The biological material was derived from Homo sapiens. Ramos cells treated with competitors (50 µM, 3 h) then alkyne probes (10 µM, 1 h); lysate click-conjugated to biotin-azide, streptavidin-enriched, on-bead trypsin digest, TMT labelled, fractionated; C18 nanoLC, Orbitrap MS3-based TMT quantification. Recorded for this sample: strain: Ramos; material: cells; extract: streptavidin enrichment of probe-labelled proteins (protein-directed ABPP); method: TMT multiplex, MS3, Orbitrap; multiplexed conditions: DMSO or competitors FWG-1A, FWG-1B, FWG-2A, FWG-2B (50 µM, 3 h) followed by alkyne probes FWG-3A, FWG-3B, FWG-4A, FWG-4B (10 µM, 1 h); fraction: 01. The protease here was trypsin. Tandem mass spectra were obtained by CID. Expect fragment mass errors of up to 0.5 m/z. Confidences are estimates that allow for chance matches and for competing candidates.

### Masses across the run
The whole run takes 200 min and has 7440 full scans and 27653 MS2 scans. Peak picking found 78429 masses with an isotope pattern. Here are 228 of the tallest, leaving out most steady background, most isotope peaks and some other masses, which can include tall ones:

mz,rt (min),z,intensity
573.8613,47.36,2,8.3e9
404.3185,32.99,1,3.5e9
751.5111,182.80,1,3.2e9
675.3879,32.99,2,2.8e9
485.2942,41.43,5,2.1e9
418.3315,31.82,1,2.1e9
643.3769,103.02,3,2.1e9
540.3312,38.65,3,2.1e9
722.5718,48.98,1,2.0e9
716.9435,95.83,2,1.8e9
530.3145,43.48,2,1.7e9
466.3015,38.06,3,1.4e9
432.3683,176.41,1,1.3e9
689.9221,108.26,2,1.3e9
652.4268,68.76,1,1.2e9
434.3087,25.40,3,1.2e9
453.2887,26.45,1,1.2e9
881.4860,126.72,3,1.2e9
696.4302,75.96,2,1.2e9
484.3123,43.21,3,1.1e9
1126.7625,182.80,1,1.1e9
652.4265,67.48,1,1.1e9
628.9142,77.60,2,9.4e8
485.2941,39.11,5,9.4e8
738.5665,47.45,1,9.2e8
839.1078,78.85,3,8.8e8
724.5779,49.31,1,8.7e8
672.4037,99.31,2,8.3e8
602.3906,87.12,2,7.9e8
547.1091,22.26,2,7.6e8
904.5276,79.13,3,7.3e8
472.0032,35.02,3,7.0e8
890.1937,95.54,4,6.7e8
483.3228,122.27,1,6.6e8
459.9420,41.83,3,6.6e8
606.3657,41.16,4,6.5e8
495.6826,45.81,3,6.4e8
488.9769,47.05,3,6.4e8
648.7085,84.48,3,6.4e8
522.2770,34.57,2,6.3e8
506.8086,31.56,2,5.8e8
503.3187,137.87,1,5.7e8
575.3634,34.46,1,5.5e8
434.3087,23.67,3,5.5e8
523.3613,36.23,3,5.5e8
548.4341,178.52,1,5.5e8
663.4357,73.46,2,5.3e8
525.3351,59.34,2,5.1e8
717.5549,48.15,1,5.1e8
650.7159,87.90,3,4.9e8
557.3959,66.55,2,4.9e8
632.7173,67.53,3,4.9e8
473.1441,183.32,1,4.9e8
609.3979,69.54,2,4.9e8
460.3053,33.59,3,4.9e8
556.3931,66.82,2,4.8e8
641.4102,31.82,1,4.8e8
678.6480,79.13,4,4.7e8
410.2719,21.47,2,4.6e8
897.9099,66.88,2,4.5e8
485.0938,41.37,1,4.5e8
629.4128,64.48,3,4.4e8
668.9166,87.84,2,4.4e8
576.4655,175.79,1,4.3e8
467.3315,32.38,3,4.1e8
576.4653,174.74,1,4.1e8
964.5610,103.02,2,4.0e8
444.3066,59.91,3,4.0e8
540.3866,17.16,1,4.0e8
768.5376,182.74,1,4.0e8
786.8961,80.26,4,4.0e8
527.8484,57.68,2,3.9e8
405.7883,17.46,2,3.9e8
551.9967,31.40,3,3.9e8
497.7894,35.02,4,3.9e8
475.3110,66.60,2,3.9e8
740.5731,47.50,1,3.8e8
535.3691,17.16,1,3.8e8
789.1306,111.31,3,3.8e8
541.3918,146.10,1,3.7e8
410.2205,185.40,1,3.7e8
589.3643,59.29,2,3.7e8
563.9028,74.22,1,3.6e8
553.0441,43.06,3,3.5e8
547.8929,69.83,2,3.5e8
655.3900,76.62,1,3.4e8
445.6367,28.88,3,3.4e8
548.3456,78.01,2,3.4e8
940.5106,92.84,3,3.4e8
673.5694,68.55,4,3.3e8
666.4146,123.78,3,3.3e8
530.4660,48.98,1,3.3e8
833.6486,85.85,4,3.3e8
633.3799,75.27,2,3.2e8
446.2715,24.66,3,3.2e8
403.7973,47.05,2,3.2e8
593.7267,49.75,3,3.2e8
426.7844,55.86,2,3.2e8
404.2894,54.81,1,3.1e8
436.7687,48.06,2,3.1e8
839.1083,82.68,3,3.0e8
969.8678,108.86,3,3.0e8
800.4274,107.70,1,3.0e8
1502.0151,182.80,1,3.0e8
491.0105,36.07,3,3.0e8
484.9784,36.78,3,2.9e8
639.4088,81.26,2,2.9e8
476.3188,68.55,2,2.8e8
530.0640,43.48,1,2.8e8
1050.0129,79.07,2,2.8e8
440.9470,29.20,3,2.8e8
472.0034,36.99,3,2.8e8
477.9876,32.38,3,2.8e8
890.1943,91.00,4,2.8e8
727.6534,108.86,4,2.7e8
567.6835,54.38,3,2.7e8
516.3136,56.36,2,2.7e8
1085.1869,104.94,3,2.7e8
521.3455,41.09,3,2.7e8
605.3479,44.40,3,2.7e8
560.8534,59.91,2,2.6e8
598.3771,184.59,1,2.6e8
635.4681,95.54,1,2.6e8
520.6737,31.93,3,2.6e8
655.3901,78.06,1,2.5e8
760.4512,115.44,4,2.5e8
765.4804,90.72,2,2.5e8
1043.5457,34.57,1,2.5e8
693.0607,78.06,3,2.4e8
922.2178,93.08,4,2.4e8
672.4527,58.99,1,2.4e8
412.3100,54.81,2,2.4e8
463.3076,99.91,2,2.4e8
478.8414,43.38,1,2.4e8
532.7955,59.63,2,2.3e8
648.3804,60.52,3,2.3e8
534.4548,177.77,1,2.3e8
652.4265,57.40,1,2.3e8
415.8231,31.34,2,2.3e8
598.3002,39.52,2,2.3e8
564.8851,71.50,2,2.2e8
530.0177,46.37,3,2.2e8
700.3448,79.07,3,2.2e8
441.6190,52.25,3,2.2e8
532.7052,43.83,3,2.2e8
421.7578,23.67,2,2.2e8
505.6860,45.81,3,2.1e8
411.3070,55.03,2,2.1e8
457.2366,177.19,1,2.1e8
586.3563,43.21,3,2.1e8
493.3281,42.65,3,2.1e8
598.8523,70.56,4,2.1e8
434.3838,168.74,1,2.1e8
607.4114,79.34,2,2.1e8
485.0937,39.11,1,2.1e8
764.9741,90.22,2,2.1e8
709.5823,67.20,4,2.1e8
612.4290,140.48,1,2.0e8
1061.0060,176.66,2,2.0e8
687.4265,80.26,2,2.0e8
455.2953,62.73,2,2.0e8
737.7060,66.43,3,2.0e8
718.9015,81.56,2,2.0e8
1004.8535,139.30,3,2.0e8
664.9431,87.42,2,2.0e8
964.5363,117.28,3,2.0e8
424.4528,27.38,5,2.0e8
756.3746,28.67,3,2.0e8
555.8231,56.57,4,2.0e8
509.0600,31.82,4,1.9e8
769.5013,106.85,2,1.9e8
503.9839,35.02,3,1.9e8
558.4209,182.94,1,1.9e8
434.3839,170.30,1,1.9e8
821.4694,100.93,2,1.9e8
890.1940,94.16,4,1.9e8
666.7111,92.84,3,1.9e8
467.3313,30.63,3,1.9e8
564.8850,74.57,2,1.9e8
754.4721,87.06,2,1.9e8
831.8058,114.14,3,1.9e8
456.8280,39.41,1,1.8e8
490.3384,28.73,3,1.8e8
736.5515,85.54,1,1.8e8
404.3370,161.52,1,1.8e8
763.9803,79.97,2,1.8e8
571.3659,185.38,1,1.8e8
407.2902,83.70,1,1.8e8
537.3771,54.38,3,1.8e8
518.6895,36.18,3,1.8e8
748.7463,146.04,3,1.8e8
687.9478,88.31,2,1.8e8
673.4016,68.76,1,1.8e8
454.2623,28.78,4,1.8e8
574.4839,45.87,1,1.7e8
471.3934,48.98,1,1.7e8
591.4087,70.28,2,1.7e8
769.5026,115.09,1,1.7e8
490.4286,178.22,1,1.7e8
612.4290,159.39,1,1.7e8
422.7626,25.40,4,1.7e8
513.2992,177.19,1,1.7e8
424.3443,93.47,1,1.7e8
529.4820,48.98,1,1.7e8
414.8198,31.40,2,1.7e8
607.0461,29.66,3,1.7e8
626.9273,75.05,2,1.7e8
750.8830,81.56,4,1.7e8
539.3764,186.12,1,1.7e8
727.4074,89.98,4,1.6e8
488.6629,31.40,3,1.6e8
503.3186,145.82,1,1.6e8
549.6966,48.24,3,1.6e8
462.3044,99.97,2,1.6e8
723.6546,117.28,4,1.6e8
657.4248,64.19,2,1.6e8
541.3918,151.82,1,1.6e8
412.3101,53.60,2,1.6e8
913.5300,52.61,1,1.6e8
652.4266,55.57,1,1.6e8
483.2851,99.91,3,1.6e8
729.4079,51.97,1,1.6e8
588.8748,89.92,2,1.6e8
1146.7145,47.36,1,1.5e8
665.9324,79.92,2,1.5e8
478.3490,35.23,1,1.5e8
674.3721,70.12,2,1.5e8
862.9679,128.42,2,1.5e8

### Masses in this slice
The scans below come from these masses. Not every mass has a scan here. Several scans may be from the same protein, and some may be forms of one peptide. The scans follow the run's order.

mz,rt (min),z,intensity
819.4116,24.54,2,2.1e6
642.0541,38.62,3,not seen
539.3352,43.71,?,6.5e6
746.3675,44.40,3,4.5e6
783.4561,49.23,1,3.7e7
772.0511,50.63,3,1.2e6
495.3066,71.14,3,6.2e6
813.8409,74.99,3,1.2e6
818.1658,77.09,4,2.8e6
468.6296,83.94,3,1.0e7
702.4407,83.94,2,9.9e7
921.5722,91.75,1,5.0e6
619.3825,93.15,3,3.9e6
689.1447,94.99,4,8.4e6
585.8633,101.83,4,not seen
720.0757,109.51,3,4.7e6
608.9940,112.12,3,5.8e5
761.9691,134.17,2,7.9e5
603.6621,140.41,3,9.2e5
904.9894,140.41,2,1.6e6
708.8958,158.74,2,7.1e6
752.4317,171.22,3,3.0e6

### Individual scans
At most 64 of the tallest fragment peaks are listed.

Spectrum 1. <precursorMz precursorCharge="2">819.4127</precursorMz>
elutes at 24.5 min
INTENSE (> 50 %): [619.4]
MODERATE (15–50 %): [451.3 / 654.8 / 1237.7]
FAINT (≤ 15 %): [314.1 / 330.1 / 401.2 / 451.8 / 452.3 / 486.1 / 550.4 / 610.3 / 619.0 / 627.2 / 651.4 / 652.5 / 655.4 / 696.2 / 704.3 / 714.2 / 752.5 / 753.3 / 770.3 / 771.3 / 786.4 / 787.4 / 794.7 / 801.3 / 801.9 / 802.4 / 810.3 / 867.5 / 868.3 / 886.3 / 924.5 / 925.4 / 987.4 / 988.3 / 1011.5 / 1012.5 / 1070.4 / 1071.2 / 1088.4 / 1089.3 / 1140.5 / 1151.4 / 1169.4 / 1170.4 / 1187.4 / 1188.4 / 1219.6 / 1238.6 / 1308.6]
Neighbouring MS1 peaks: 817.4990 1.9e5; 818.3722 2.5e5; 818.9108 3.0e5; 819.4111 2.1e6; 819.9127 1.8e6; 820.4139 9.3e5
Assignments:
  451.3 y1
  550.4 y2
  651.4 y3
  752.5 y4
  867.5 y5
  924.5 y6
  1011.5 y7
  1237.7 y9
  619.4 y9^2+
  654.8 y10^2+
  330.1 b3
  401.2 b4
  627.2 b6
  714.2 b7
  771.3 b8
  886.3 b9
  987.4 b10
  1088.4 b11
  1187.4 b12
  1169.4 b12-H2O
  810.3 parent-H2O^2+
  652.5 y3 isotope
  925.4 y6 isotope
  988.3 b10 isotope
  1012.5 y7 isotope
  1089.3 b11 isotope
  1170.4 b12-H2O isotope
  1188.4 b12 isotope
  1238.6 y9 isotope
Shortlist:
1. DDVAPESGDTTVK(+304.21) (prob. 99%)
From: Ribosomal L1 domain-containing protein 1 (RSL1D1, O76021)

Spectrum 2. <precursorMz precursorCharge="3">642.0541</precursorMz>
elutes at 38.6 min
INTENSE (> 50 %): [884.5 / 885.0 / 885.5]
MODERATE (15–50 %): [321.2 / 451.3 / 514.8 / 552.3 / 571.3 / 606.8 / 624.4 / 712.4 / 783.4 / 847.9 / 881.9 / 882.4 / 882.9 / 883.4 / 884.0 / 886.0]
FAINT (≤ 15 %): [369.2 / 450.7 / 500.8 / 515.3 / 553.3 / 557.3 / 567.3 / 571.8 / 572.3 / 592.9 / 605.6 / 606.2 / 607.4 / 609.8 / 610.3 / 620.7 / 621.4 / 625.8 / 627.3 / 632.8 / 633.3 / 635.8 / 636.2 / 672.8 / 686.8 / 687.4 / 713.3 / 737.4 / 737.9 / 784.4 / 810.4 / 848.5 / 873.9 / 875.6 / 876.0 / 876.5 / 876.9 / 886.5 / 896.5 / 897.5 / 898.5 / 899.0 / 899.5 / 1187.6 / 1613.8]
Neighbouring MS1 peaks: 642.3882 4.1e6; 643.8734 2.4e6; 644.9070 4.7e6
Assignments:
  451.3 y1
  552.3 y2
  712.4 y3
  783.4 y4
  896.5 y5
  1187.6 y7
  369.2 b1^2+
  450.7 b2^2+
  514.8 b3^2+
  571.3 b4^2+
  606.8 b5^2+
  686.8 b6^2+
  737.9 b7^2+
  636.2 parent-H2O^3+
  553.3 y2 isotope
  713.3 y3 isotope
  784.4 y4 isotope
  897.5 y5 isotope
Shortlist:
1. (+304.21)-K(+304.21)YQLAC(+57.02)TK(+304.21) (prob. 99%)
From: Transcription regulator protein BACH2 (BACH2, Q9BYV9)

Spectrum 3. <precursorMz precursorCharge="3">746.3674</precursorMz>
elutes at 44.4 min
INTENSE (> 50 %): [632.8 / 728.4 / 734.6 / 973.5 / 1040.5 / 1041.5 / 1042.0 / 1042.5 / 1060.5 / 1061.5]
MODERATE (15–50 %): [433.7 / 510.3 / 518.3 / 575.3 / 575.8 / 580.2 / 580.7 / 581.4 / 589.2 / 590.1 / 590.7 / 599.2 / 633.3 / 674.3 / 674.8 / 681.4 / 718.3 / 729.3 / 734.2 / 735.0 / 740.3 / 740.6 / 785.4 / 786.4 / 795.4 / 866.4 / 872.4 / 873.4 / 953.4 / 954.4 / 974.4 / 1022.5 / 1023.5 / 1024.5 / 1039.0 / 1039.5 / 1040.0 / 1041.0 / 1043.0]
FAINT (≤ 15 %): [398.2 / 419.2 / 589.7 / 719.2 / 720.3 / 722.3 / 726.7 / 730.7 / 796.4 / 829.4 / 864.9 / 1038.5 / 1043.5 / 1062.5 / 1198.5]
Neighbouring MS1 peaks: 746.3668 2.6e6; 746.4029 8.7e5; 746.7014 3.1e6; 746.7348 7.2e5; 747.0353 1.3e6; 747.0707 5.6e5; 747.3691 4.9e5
Assignments:
  510.3 y4
  581.4 y5
  728.4 y6
  785.4 y7
  872.4 y8
  973.5 y9
  1060.5 y10
  599.2 y11^2+
  419.2 b1
  518.3 b2
  681.4 b3
  795.4 b4
  866.4 b5
  953.4 b6
  1040.5 b7
  589.2 b8^2+
  632.8 b9^2+
  864.9 b14^2+
  1022.5 b7-H2O
  674.3 b10-H2O^2+
  740.6 parent-H2O^3+
  729.3 y6 isotope
  786.4 y7 isotope
  873.4 y8 isotope
  954.4 b6 isotope
  974.4 y9 isotope
  1061.5 y10 isotope
Shortlist:
1. (+304.21)-NVYNASSHSTSGFASTFR (prob. 99%)
From: Transcription regulator protein BACH2 (BACH2, Q9BYV9)

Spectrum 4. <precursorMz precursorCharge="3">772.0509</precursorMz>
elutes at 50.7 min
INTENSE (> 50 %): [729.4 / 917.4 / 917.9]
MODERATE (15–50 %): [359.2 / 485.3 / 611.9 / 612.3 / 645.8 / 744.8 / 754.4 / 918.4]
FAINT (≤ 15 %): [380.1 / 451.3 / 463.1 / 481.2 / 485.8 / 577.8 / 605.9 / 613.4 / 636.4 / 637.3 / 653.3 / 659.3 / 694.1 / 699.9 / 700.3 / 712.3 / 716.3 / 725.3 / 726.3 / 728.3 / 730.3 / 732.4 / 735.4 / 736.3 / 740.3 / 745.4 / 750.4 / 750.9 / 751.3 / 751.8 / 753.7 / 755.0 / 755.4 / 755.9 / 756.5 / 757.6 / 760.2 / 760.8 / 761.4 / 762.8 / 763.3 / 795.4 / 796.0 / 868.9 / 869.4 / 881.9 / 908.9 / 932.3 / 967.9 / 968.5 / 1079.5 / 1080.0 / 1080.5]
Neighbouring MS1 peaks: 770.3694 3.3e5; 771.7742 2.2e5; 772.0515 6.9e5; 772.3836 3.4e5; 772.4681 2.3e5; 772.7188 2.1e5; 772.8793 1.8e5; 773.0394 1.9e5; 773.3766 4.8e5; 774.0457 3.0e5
Assignments:
  451.3 y1
  636.4 y3
  735.4 y4
  485.3 y6^2+
  577.8 y8^2+
  659.3 y9^2+
  716.3 y10^2+
  744.8 y11^2+
  795.4 y12^2+
  917.4 y14^2+
  612.3 y14^3+
  967.9 y15^2+
  645.8 y15^3+
  380.1 b3
  481.2 b4
  725.3 b6
  463.1 b4-H2O
  637.3 y3 isotope
Shortlist:
1. TDYTPFTGNYGQPHVGQK(+304.21) (prob. 99%)
From: Transcription regulator protein BACH2 (BACH2, Q9BYV9)

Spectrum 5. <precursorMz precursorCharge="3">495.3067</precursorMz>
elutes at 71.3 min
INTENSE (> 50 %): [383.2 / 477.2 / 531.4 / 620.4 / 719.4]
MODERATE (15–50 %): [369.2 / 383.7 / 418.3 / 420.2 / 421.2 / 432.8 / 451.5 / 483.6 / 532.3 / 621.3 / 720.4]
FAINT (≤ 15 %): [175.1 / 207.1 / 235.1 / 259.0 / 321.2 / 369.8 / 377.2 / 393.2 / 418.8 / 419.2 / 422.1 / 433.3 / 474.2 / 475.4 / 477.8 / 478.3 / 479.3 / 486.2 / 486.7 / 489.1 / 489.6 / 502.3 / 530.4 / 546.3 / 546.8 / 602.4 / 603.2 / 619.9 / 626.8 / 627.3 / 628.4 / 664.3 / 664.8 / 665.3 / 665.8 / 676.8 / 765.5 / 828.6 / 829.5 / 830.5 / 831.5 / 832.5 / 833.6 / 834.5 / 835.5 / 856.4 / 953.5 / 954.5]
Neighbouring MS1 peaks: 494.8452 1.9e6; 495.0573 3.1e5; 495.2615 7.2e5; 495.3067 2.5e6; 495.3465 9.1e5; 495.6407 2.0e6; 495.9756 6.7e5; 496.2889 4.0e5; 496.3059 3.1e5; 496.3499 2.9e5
Assignments:
  175.1 y1
  393.2 y3
  620.4 y5
  719.4 y6
  856.4 y7
  953.5 y8
  477.2 y8^2+
  418.3 b1
  531.4 b2
  628.4 b3
  765.5 b4
  383.2 b4^2+
  432.8 b5^2+
  546.3 b7^2+
  619.9 b8^2+
  489.6 parent-H2O^3+
  532.3 b2 isotope
  621.3 y5 isotope
  720.4 y6 isotope
  954.5 y8 isotope
Shortlist:
1. (+304.21)-LIPHVQVFAR (prob. 99%)
From: Endoplasmic reticulum transmembrane helix translocase (ATP13A1, Q9HD20)

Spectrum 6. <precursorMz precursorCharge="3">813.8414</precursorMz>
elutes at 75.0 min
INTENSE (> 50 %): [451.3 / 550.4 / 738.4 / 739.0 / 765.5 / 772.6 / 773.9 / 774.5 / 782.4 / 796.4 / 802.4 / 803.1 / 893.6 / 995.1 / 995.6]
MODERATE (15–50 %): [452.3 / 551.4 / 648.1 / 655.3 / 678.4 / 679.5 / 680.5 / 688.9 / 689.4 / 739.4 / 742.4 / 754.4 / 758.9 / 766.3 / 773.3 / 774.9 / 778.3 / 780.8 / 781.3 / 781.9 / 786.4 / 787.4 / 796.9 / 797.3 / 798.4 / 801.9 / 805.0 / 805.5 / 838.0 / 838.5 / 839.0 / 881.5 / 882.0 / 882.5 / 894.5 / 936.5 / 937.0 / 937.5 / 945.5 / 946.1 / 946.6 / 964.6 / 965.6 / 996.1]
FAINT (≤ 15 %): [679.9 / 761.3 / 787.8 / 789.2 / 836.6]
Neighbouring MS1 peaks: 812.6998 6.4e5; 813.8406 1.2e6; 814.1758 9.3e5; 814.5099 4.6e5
Assignments:
  451.3 y1
  550.4 y2
  678.4 y3
  765.5 y4
  836.6 y5
  893.6 y6
  964.6 y7
  688.9 b8^2+
  739.0 b9^2+
  774.5 b10^2+
  802.4 b11^2+
  838.5 b12^2+
  882.0 b13^2+
  945.5 b14^2+
  995.6 b15^2+
  452.3 y1 isotope
  551.4 y2 isotope
  766.3 y4 isotope
  894.5 y6 isotope
Shortlist:
1. (+304.21)-K(+304.21)PTVALSAVAGASQVK(+304.21) (prob. 99%)
From: GATOR2 complex protein WDR59 (WDR59, Q6PJI9)

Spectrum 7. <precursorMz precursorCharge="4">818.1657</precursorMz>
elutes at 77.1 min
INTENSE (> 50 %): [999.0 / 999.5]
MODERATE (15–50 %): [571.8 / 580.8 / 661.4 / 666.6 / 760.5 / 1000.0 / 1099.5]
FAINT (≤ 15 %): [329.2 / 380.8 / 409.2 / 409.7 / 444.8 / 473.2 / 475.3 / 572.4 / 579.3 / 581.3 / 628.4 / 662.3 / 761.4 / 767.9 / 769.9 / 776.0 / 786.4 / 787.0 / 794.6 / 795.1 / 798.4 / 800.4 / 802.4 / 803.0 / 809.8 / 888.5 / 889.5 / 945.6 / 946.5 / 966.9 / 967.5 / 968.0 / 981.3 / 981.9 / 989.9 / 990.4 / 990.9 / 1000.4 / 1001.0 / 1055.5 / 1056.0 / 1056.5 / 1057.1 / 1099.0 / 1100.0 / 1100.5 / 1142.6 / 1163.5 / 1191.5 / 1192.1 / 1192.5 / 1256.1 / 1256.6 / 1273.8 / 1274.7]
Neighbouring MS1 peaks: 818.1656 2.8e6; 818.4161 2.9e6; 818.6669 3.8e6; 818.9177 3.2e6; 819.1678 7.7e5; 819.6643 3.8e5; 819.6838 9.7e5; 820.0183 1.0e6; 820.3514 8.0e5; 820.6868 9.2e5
Assignments:
  329.2 y3
  579.3 y5
  999.5 y19^2+
  666.6 y19^3+
  1056.0 y20^2+
  1099.5 y21^2+
  1191.5 y23^2+
  475.3 b2
  661.4 b3
  760.5 b4
  409.2 b5^2+
  888.5 b6
  444.8 b6^2+
  945.6 b7
  580.8 b9^2+
  1273.8 b10
  1142.6 b9-H2O
  662.3 b3 isotope
  761.4 b4 isotope
  889.5 b6 isotope
  946.5 b7 isotope
  1274.7 b10 isotope
Shortlist:
1. (+304.21)-GLWVGAGQSLPSSQAYSHGGLM(+15.99)ADHLPGR (prob. 90%)
From: Transcription regulator protein BACH2 (BACH2, Q9BYV9)

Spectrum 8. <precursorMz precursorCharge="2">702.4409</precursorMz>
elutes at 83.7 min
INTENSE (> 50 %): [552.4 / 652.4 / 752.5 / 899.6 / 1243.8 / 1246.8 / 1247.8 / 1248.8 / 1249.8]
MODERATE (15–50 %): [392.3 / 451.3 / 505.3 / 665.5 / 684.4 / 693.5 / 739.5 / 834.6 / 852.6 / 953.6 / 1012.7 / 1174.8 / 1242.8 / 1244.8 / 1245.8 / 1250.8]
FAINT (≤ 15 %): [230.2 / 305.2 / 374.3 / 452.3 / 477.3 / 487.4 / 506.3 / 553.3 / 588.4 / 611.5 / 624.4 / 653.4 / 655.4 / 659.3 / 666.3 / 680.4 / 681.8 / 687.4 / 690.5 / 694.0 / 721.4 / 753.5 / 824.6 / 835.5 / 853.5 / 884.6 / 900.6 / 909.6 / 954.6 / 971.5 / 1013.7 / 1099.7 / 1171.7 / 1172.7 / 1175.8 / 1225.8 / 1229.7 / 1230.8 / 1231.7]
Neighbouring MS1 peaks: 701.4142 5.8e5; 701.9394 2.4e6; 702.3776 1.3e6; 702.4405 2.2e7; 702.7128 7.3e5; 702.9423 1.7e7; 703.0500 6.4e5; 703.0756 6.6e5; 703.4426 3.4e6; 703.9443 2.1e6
Assignments:
  451.3 y1
  552.4 y2
  665.5 y3
  752.5 y4
  899.6 y5
  1012.7 y6
  392.3 b1
  505.3 b2
  652.4 b3
  739.5 b4
  852.6 b5
  953.6 b6
  487.4 b2-H2O
  721.4 b4-H2O
  834.6 b5-H2O
  477.3 a2
  624.4 a3
  824.6 a5
  693.5 parent-H2O^2+
  452.3 y1 isotope
  506.3 b2 isotope
  553.3 y2 isotope
  653.4 b3 isotope
  666.3 y3 isotope
  753.5 y4 isotope
  853.5 b5 isotope
  900.6 y5 isotope
  954.6 b6 isotope
  1013.7 y6 isotope
Shortlist:
1. (+304.21)-SLFSITK(+304.21) (prob. 99%)
From: Transcription regulator protein BACH2 (BACH2, Q9BYV9)

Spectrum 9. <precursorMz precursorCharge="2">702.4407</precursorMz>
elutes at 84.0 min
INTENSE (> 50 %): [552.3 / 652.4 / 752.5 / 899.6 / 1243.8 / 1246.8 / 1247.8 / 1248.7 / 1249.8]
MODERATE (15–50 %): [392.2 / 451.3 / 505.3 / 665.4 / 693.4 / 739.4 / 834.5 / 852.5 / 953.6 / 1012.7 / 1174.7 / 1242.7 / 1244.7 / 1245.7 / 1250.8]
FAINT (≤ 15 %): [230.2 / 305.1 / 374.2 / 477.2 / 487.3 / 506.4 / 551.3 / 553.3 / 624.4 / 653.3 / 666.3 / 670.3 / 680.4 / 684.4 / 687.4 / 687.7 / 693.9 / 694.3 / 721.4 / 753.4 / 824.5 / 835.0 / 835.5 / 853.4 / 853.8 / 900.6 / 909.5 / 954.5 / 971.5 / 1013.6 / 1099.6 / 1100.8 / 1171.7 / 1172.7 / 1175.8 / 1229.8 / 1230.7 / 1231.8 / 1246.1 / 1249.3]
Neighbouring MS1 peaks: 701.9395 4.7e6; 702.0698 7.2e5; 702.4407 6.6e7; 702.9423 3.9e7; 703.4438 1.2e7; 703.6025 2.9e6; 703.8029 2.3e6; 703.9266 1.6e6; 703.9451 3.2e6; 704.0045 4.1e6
Same precursor as scan 8 and at about the same time. Recurring here: scan 8's b5, b6, y1, y2, y3, y4, y5 and y6.
Assignments:
  451.3 y1
  552.3 y2
  665.4 y3
  752.5 y4
  899.6 y5
  1012.7 y6
  392.2 b1
  505.3 b2
  652.4 b3
  739.4 b4
  852.5 b5
  953.6 b6
  487.3 b2-H2O
  721.4 b4-H2O
  834.5 b5-H2O
  477.2 a2
  624.4 a3
  824.5 a5
  693.4 parent-H2O^2+
  506.4 b2 isotope
  553.3 y2 isotope
  653.3 b3 isotope
  666.3 y3 isotope
  753.4 y4 isotope
  853.4 b5 isotope
  900.6 y5 isotope
  954.5 b6 isotope
  1013.6 y6 isotope
Shortlist:
1. (+304.21)-SLFSITK(+304.21) (prob. 99%)
From: Transcription regulator protein BACH2 (BACH2, Q9BYV9)

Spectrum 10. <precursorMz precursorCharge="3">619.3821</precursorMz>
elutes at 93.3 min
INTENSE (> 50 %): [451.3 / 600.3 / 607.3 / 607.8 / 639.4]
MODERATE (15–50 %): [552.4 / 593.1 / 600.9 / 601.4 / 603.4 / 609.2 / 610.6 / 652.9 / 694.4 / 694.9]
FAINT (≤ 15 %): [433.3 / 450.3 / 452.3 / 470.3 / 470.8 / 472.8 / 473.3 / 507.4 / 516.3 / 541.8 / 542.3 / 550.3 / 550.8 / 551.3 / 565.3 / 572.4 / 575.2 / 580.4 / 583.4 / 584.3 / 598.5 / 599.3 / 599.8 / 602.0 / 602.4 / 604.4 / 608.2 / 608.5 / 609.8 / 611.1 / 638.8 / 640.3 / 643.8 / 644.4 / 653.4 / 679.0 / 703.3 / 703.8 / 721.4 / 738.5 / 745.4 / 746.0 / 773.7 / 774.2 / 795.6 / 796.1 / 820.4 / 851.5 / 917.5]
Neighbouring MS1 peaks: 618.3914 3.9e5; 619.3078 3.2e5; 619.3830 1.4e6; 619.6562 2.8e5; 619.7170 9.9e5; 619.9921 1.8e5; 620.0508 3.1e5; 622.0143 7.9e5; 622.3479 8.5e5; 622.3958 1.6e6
Assignments:
  451.3 y1
  552.4 y2
  639.4 y3
  738.5 y4
  609.2 b9^2+
  652.9 b10^2+
  703.3 b11^2+
  550.8 b8-H2O^2+
  600.3 b9-H2O^2+
  694.4 b11-H2O^2+
  452.3 y1 isotope
  640.3 y3 isotope
Shortlist:
1. (+304.21)-LVINLSSSVSTK(+304.21) (prob. 90%)
From: Rapamycin-insensitive companion of mTOR (RICTOR, Q6R327)

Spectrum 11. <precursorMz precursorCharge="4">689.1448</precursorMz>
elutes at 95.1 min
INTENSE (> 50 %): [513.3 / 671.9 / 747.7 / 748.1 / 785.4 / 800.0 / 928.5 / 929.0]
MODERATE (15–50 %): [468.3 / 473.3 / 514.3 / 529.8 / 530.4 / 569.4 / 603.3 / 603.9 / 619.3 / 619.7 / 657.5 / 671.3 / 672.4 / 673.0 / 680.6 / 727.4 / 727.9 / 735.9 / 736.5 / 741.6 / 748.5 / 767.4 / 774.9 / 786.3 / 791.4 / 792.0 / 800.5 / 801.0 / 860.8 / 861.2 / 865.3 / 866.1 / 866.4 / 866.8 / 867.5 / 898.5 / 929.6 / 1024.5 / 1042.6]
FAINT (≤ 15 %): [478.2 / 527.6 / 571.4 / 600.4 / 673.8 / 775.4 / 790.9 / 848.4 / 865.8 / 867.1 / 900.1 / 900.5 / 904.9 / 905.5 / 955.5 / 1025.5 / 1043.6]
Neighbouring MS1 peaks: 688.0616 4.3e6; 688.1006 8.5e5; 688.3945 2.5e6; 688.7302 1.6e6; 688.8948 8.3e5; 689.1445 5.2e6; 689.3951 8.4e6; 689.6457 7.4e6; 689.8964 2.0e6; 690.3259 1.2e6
Assignments:
  513.3 y4
  735.9 y9^2+
  800.0 y10^2+
  900.1 y12^2+
  929.0 y13^2+
  468.3 b1
  569.4 b2
  785.4 b4
  898.5 b5
  955.5 b6
  1042.6 b7
  774.9 b11^2+
  848.4 b12^2+
  904.9 b13^2+
  748.1 b14^3+
  767.4 b4-H2O
  514.3 y4 isotope
  786.3 b4 isotope
  1043.6 b7 isotope
Shortlist:
1. (+304.21)-YTDTLGSIQQHFLK(+304.21)PLQR (prob. 99%)
From: Proto-oncogene vav (VAV1, P15498)

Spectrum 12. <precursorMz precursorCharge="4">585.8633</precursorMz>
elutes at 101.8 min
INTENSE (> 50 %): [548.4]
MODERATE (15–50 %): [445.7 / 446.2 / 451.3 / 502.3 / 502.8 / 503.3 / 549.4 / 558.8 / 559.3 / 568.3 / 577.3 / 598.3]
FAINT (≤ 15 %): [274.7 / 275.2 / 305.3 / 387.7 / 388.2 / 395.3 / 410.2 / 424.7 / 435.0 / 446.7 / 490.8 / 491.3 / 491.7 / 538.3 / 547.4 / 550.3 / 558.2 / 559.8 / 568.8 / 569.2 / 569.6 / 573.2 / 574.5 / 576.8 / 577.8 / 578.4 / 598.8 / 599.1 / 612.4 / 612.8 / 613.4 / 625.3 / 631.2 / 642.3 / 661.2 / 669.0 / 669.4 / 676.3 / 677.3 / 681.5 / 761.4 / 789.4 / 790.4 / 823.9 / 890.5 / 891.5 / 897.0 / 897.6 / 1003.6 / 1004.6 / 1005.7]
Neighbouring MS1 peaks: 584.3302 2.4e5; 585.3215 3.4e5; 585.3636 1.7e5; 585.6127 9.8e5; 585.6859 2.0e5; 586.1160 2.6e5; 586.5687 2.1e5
Assignments:
  451.3 y1
  548.4 y2
  274.7 y2^2+
  490.8 y3^2+
  612.4 y5^2+
  669.4 y6^2+
  890.5 b5
  1003.6 b6
  502.3 b6^2+
  558.8 b7^2+
  549.4 y2 isotope
  891.5 b5 isotope
  1004.6 b6 isotope
Shortlist:
1. (+304.21)-IC(+57.02)IQAILQDK(+304.21)PK(+304.21) via the M+1 peak (prob. 99%)
From: Transmembrane protein 214 (TMEM214, Q6NUQ4)

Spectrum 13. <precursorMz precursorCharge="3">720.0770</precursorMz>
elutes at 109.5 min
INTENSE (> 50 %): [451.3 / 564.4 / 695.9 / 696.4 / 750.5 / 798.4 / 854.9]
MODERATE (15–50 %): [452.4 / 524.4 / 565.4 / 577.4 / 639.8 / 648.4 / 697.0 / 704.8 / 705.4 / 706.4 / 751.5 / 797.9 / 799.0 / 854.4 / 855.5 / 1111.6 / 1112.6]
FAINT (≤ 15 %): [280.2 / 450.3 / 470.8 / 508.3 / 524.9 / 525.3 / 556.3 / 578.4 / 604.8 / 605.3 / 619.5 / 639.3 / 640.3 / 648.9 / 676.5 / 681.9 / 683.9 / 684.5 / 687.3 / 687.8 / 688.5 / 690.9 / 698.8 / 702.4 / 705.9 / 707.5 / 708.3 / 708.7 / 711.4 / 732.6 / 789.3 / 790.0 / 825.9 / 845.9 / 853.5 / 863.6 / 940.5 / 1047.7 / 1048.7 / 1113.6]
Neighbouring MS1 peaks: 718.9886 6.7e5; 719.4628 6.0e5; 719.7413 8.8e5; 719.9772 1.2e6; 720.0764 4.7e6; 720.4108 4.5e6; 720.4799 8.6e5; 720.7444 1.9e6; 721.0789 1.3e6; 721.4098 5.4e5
Assignments:
  451.3 y1
  564.4 y2
  750.5 y3
  863.6 y4
  1047.7 y6
  524.4 y6^2+
  706.4 b4
  853.5 b5
  940.5 b6
  1111.6 b8
  556.3 b8^2+
  604.8 b9^2+
  648.4 b10^2+
  704.8 b11^2+
  797.9 b12^2+
  854.9 b13^2+
  732.6 y3-H2O
  695.9 b11-H2O^2+
  452.4 y1 isotope
  565.4 y2 isotope
  751.5 y3 isotope
  1048.7 y6 isotope
  1112.6 b8 isotope
Shortlist:
1. (+304.21)-SQSVFSGNPSIWLK(+304.21) (prob. 99%)
From: Transmembrane protein 214 (TMEM214, Q6NUQ4)

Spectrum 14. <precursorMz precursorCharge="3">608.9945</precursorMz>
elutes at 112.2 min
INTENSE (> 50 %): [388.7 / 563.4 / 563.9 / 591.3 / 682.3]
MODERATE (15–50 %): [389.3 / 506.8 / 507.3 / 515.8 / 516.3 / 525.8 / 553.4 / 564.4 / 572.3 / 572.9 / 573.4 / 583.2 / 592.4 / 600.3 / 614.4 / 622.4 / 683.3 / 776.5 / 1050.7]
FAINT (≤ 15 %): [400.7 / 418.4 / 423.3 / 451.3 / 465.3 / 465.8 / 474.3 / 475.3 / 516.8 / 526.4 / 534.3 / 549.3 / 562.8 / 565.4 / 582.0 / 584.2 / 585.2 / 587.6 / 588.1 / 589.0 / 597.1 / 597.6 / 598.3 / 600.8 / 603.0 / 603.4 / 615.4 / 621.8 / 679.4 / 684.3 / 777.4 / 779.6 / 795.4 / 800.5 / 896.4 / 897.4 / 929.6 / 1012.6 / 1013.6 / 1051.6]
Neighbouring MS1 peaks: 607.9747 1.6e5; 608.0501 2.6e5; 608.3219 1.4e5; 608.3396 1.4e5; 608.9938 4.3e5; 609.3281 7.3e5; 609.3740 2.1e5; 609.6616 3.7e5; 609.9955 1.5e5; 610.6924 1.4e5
Assignments:
  423.3 y3
  583.2 y4
  682.3 y5
  795.4 y6
  896.4 y7
  418.4 b1
  614.4 b3
  800.5 b4
  929.6 b5
  515.8 b6^2+
  572.3 b7^2+
  621.8 b8^2+
  1012.6 b6-H2O
  506.8 b6-H2O^2+
  563.4 b7-H2O^2+
  584.2 y4 isotope
  615.4 b3 isotope
  683.3 y5 isotope
  897.4 y7 isotope
  1013.6 b6-H2O isotope
Shortlist:
1. (+304.21)-LPVWETIVC(+57.02)TM(+15.99)R (prob. 99%)
From: AH receptor-interacting protein (AIP, O00170)

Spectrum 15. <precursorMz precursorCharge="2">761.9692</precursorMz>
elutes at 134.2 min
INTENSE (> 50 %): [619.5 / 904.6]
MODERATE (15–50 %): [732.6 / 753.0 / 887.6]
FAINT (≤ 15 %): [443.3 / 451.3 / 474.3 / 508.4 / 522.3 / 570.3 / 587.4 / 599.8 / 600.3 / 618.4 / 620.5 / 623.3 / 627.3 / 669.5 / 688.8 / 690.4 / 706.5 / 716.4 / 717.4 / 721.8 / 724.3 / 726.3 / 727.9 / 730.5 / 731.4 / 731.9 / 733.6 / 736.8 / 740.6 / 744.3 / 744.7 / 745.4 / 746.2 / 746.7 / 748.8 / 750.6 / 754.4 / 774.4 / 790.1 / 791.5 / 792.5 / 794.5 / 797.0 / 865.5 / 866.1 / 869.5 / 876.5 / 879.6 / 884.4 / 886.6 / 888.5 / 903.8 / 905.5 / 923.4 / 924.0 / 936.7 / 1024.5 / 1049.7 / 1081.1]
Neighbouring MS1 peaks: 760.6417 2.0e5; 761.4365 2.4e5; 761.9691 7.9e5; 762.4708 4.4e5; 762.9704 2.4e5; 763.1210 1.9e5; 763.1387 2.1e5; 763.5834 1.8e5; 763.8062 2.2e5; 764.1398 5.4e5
Assignments:
  451.3 y1
  522.3 y2
  619.5 y3
  732.6 y4
  879.6 y5
  936.7 y6
  1049.7 y7
  474.3 b4
  587.4 b5
  791.5 b7
  904.6 b8
  570.3 b5-NH3
  774.4 b7-NH3
  886.6 b8-H2O
  887.6 b8-NH3
  753.0 parent-H2O^2+
  620.5 y3 isotope
  733.6 y4 isotope
  792.5 b7 isotope
  888.5 b8-NH3 isotope
  905.5 b8 isotope
Shortlist:
1. NVFLLGFIPAK(+304.21) (prob. 99%)
From: Regulator of nonsense transcripts 1 (UPF1, Q92900)

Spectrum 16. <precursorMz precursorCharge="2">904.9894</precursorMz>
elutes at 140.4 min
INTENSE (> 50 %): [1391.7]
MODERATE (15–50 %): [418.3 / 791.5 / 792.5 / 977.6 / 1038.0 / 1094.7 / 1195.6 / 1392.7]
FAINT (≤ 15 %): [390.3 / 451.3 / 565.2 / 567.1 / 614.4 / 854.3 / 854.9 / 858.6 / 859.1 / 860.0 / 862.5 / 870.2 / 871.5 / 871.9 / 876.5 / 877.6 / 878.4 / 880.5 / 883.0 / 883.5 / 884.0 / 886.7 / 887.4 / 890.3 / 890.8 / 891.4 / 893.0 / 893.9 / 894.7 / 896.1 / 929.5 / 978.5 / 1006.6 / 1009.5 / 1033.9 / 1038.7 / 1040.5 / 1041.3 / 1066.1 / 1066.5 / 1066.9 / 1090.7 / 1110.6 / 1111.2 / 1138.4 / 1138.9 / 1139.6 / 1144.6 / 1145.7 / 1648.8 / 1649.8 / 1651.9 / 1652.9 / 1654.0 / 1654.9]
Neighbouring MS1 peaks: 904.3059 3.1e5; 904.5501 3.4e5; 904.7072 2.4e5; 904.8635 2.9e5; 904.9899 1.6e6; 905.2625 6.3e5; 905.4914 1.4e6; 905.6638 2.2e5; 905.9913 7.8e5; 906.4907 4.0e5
Relative to scan 14, the neutral mass is about 16.00 Da lighter. The peaks in common include scan 14's b1, b3 and b5. Moved by the same mass: scan 14's y4 to 567.1, y7 to 880.5.
Assignments:
  567.1 y4
  880.5 y7
  1009.5 y8
  1195.6 y9
  1391.7 y11
  418.3 b1
  614.4 b3
  929.5 b5
  862.5 y7-H2O
  896.1 parent-H2O^2+
  1392.7 y11 isotope
Shortlist:
1. (+304.21)-LPVWETIVC(+57.02)TMR (prob. 98%)
From: AH receptor-interacting protein (AIP, O00170)

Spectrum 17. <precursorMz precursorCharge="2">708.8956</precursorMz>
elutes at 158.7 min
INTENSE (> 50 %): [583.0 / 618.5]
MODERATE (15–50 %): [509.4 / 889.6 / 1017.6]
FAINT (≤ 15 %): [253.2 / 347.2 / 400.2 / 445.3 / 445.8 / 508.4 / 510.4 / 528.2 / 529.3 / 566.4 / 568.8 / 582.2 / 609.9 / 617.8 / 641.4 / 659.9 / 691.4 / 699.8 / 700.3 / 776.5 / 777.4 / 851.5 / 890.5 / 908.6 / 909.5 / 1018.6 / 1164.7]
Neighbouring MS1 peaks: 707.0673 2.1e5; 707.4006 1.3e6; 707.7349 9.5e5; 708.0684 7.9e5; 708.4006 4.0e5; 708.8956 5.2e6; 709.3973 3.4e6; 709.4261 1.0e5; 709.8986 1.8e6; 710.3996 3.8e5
Assignments:
  253.2 y2
  400.2 y3
  528.2 y4
  641.4 y5
  908.6 y8
  509.4 b2
  566.4 b3
  776.5 b5
  889.6 b6
  1017.6 b7
  1164.7 b8
  699.8 parent-H2O^2+
  529.3 y4 isotope
  777.4 b5 isotope
  909.5 y8 isotope
  1018.6 b7 isotope
Shortlist:
1. (+304.21)-GFGPLLQFAY (prob. 99%)
From: Transcription regulator protein BACH2 (BACH2, Q9BYV9)

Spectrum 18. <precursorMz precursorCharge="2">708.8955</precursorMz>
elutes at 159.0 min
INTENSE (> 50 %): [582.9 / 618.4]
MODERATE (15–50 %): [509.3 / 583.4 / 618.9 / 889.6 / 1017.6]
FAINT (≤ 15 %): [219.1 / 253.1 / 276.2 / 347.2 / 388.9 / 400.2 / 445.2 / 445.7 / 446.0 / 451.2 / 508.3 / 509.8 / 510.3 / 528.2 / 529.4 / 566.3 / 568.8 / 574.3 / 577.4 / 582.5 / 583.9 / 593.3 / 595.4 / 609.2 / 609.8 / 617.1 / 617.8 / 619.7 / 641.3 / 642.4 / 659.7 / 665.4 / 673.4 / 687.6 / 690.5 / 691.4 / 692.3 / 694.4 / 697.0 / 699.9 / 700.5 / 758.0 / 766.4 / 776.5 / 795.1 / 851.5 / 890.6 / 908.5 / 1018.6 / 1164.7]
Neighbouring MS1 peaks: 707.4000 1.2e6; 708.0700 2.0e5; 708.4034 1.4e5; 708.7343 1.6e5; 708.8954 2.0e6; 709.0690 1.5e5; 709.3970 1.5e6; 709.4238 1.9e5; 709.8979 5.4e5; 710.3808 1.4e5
Same precursor as scan 17 and at about the same time. The peaks in common include scan 17's b5, b6, b7, b8, y3, y4, y5 and y8.
Assignments:
  400.2 y3
  528.2 y4
  641.3 y5
  908.5 y8
  509.3 b2
  566.3 b3
  776.5 b5
  889.6 b6
  1017.6 b7
  1164.7 b8
  699.9 parent-H2O^2+
  529.4 y4 isotope
  642.4 y5 isotope
  1018.6 b7 isotope
Shortlist:
1. (+304.21)-GFGPLLQFAY (prob. 99%)
From: Transcription regulator protein BACH2 (BACH2, Q9BYV9)

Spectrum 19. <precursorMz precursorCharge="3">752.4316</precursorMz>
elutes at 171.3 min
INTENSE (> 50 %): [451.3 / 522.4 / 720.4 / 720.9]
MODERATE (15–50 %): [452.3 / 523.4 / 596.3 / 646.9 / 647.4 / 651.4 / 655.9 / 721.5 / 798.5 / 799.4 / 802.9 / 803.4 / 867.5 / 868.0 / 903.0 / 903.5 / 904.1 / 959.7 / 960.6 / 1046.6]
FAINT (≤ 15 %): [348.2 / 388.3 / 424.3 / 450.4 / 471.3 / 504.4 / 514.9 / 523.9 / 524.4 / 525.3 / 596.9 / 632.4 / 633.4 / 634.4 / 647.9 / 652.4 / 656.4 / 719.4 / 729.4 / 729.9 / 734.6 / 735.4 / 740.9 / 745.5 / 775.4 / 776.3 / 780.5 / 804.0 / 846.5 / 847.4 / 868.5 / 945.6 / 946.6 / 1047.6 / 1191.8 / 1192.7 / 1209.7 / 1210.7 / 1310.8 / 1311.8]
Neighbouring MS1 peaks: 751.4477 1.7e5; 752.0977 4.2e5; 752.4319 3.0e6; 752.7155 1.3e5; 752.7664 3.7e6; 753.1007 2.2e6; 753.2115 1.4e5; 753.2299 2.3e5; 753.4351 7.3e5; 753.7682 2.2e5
Assignments:
  451.3 y1
  522.4 y2
  651.4 y3
  798.5 y4
  945.6 y5
  1046.6 y6
  632.4 b3
  745.5 b4
  846.5 b5
  959.7 b6
  1310.8 b9
  655.9 b9^2+
  729.4 b10^2+
  802.9 b11^2+
  867.5 b12^2+
  903.0 b13^2+
  504.4 y2-H2O
  633.4 y3-H2O
  780.5 y4-H2O
  646.9 b9-H2O^2+
  720.4 b10-H2O^2+
  523.9 b7^2+ or y6^2+
  596.3 b8-H2O^2+ or y7-H2O^2+
  452.3 y1 isotope
  523.4 y2 isotope
  652.4 y3 isotope
  799.4 y4 isotope
  847.4 b5 isotope
  946.6 y5 isotope
  960.6 b6 isotope
  1047.6 y6 isotope
Shortlist:
1. (+304.21)-VDLITLSYTFFEAK(+304.21) (prob. 99%)
From: Cytochrome c oxidase assembly protein COX11, mitochondrial (COX11, Q9Y6N1)

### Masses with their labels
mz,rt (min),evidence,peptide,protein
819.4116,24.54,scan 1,DDVAPESGDTTVK(+304.21),RSL1D1
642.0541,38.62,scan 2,(+304.21)-K(+304.21)YQLAC(+57.02)TK(+304.21),BACH2
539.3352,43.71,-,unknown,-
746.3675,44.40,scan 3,(+304.21)-NVYNASSHSTSGFASTFR,BACH2
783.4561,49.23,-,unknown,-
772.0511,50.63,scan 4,TDYTPFTGNYGQPHVGQK(+304.21),BACH2
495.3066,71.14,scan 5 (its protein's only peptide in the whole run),(+304.21)-LIPHVQVFAR,ATP13A1 (rests on one peptide)
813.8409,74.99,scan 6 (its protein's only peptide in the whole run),(+304.21)-K(+304.21)PTVALSAVAGASQVK(+304.21),WDR59 (rests on one peptide)
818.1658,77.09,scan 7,(+304.21)-GLWVGAGQSLPSSQAYSHGGLM(+15.99)ADHLPGR,BACH2
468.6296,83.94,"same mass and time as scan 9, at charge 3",(+304.21)-SLFSITK(+304.21),BACH2
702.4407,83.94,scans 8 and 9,(+304.21)-SLFSITK(+304.21),BACH2
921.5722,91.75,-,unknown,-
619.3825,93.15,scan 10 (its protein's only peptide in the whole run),(+304.21)-LVINLSSSVSTK(+304.21),RICTOR (rests on one peptide)
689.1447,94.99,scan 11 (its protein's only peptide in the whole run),(+304.21)-YTDTLGSIQQHFLK(+304.21)PLQR,VAV1 (rests on one peptide)
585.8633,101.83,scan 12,(+304.21)-IC(+57.02)IQAILQDK(+304.21)PK(+304.21) via the M+1 peak,TMEM214
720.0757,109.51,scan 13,(+304.21)-SQSVFSGNPSIWLK(+304.21),TMEM214
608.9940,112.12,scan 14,(+304.21)-LPVWETIVC(+57.02)TM(+15.99)R,AIP
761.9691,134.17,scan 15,NVFLLGFIPAK(+304.21),UPF1
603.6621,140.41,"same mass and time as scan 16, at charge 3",(+304.21)-LPVWETIVC(+57.02)TMR,AIP
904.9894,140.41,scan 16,(+304.21)-LPVWETIVC(+57.02)TMR,AIP
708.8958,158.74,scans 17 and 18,(+304.21)-GFGPLLQFAY,BACH2
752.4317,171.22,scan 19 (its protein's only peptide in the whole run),(+304.21)-VDLITLSYTFFEAK(+304.21),COX11 (rests on one peptide)

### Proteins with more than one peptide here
- Scans 2, 3, 4, 7, 8, 9, 17 and 18: 6 peptides of Transcription regulator protein BACH2 (BACH2, Q9BYV9). These scans cover residues 86-95, 233-258, 343-349, 383-400 and 465-493 of its 841 residues.
- Scans 12 and 13: 2 peptides of Transmembrane protein 214 (TMEM214, Q6NUQ4). These scans cover residues 130-143 and 221-232 of its 689 residues.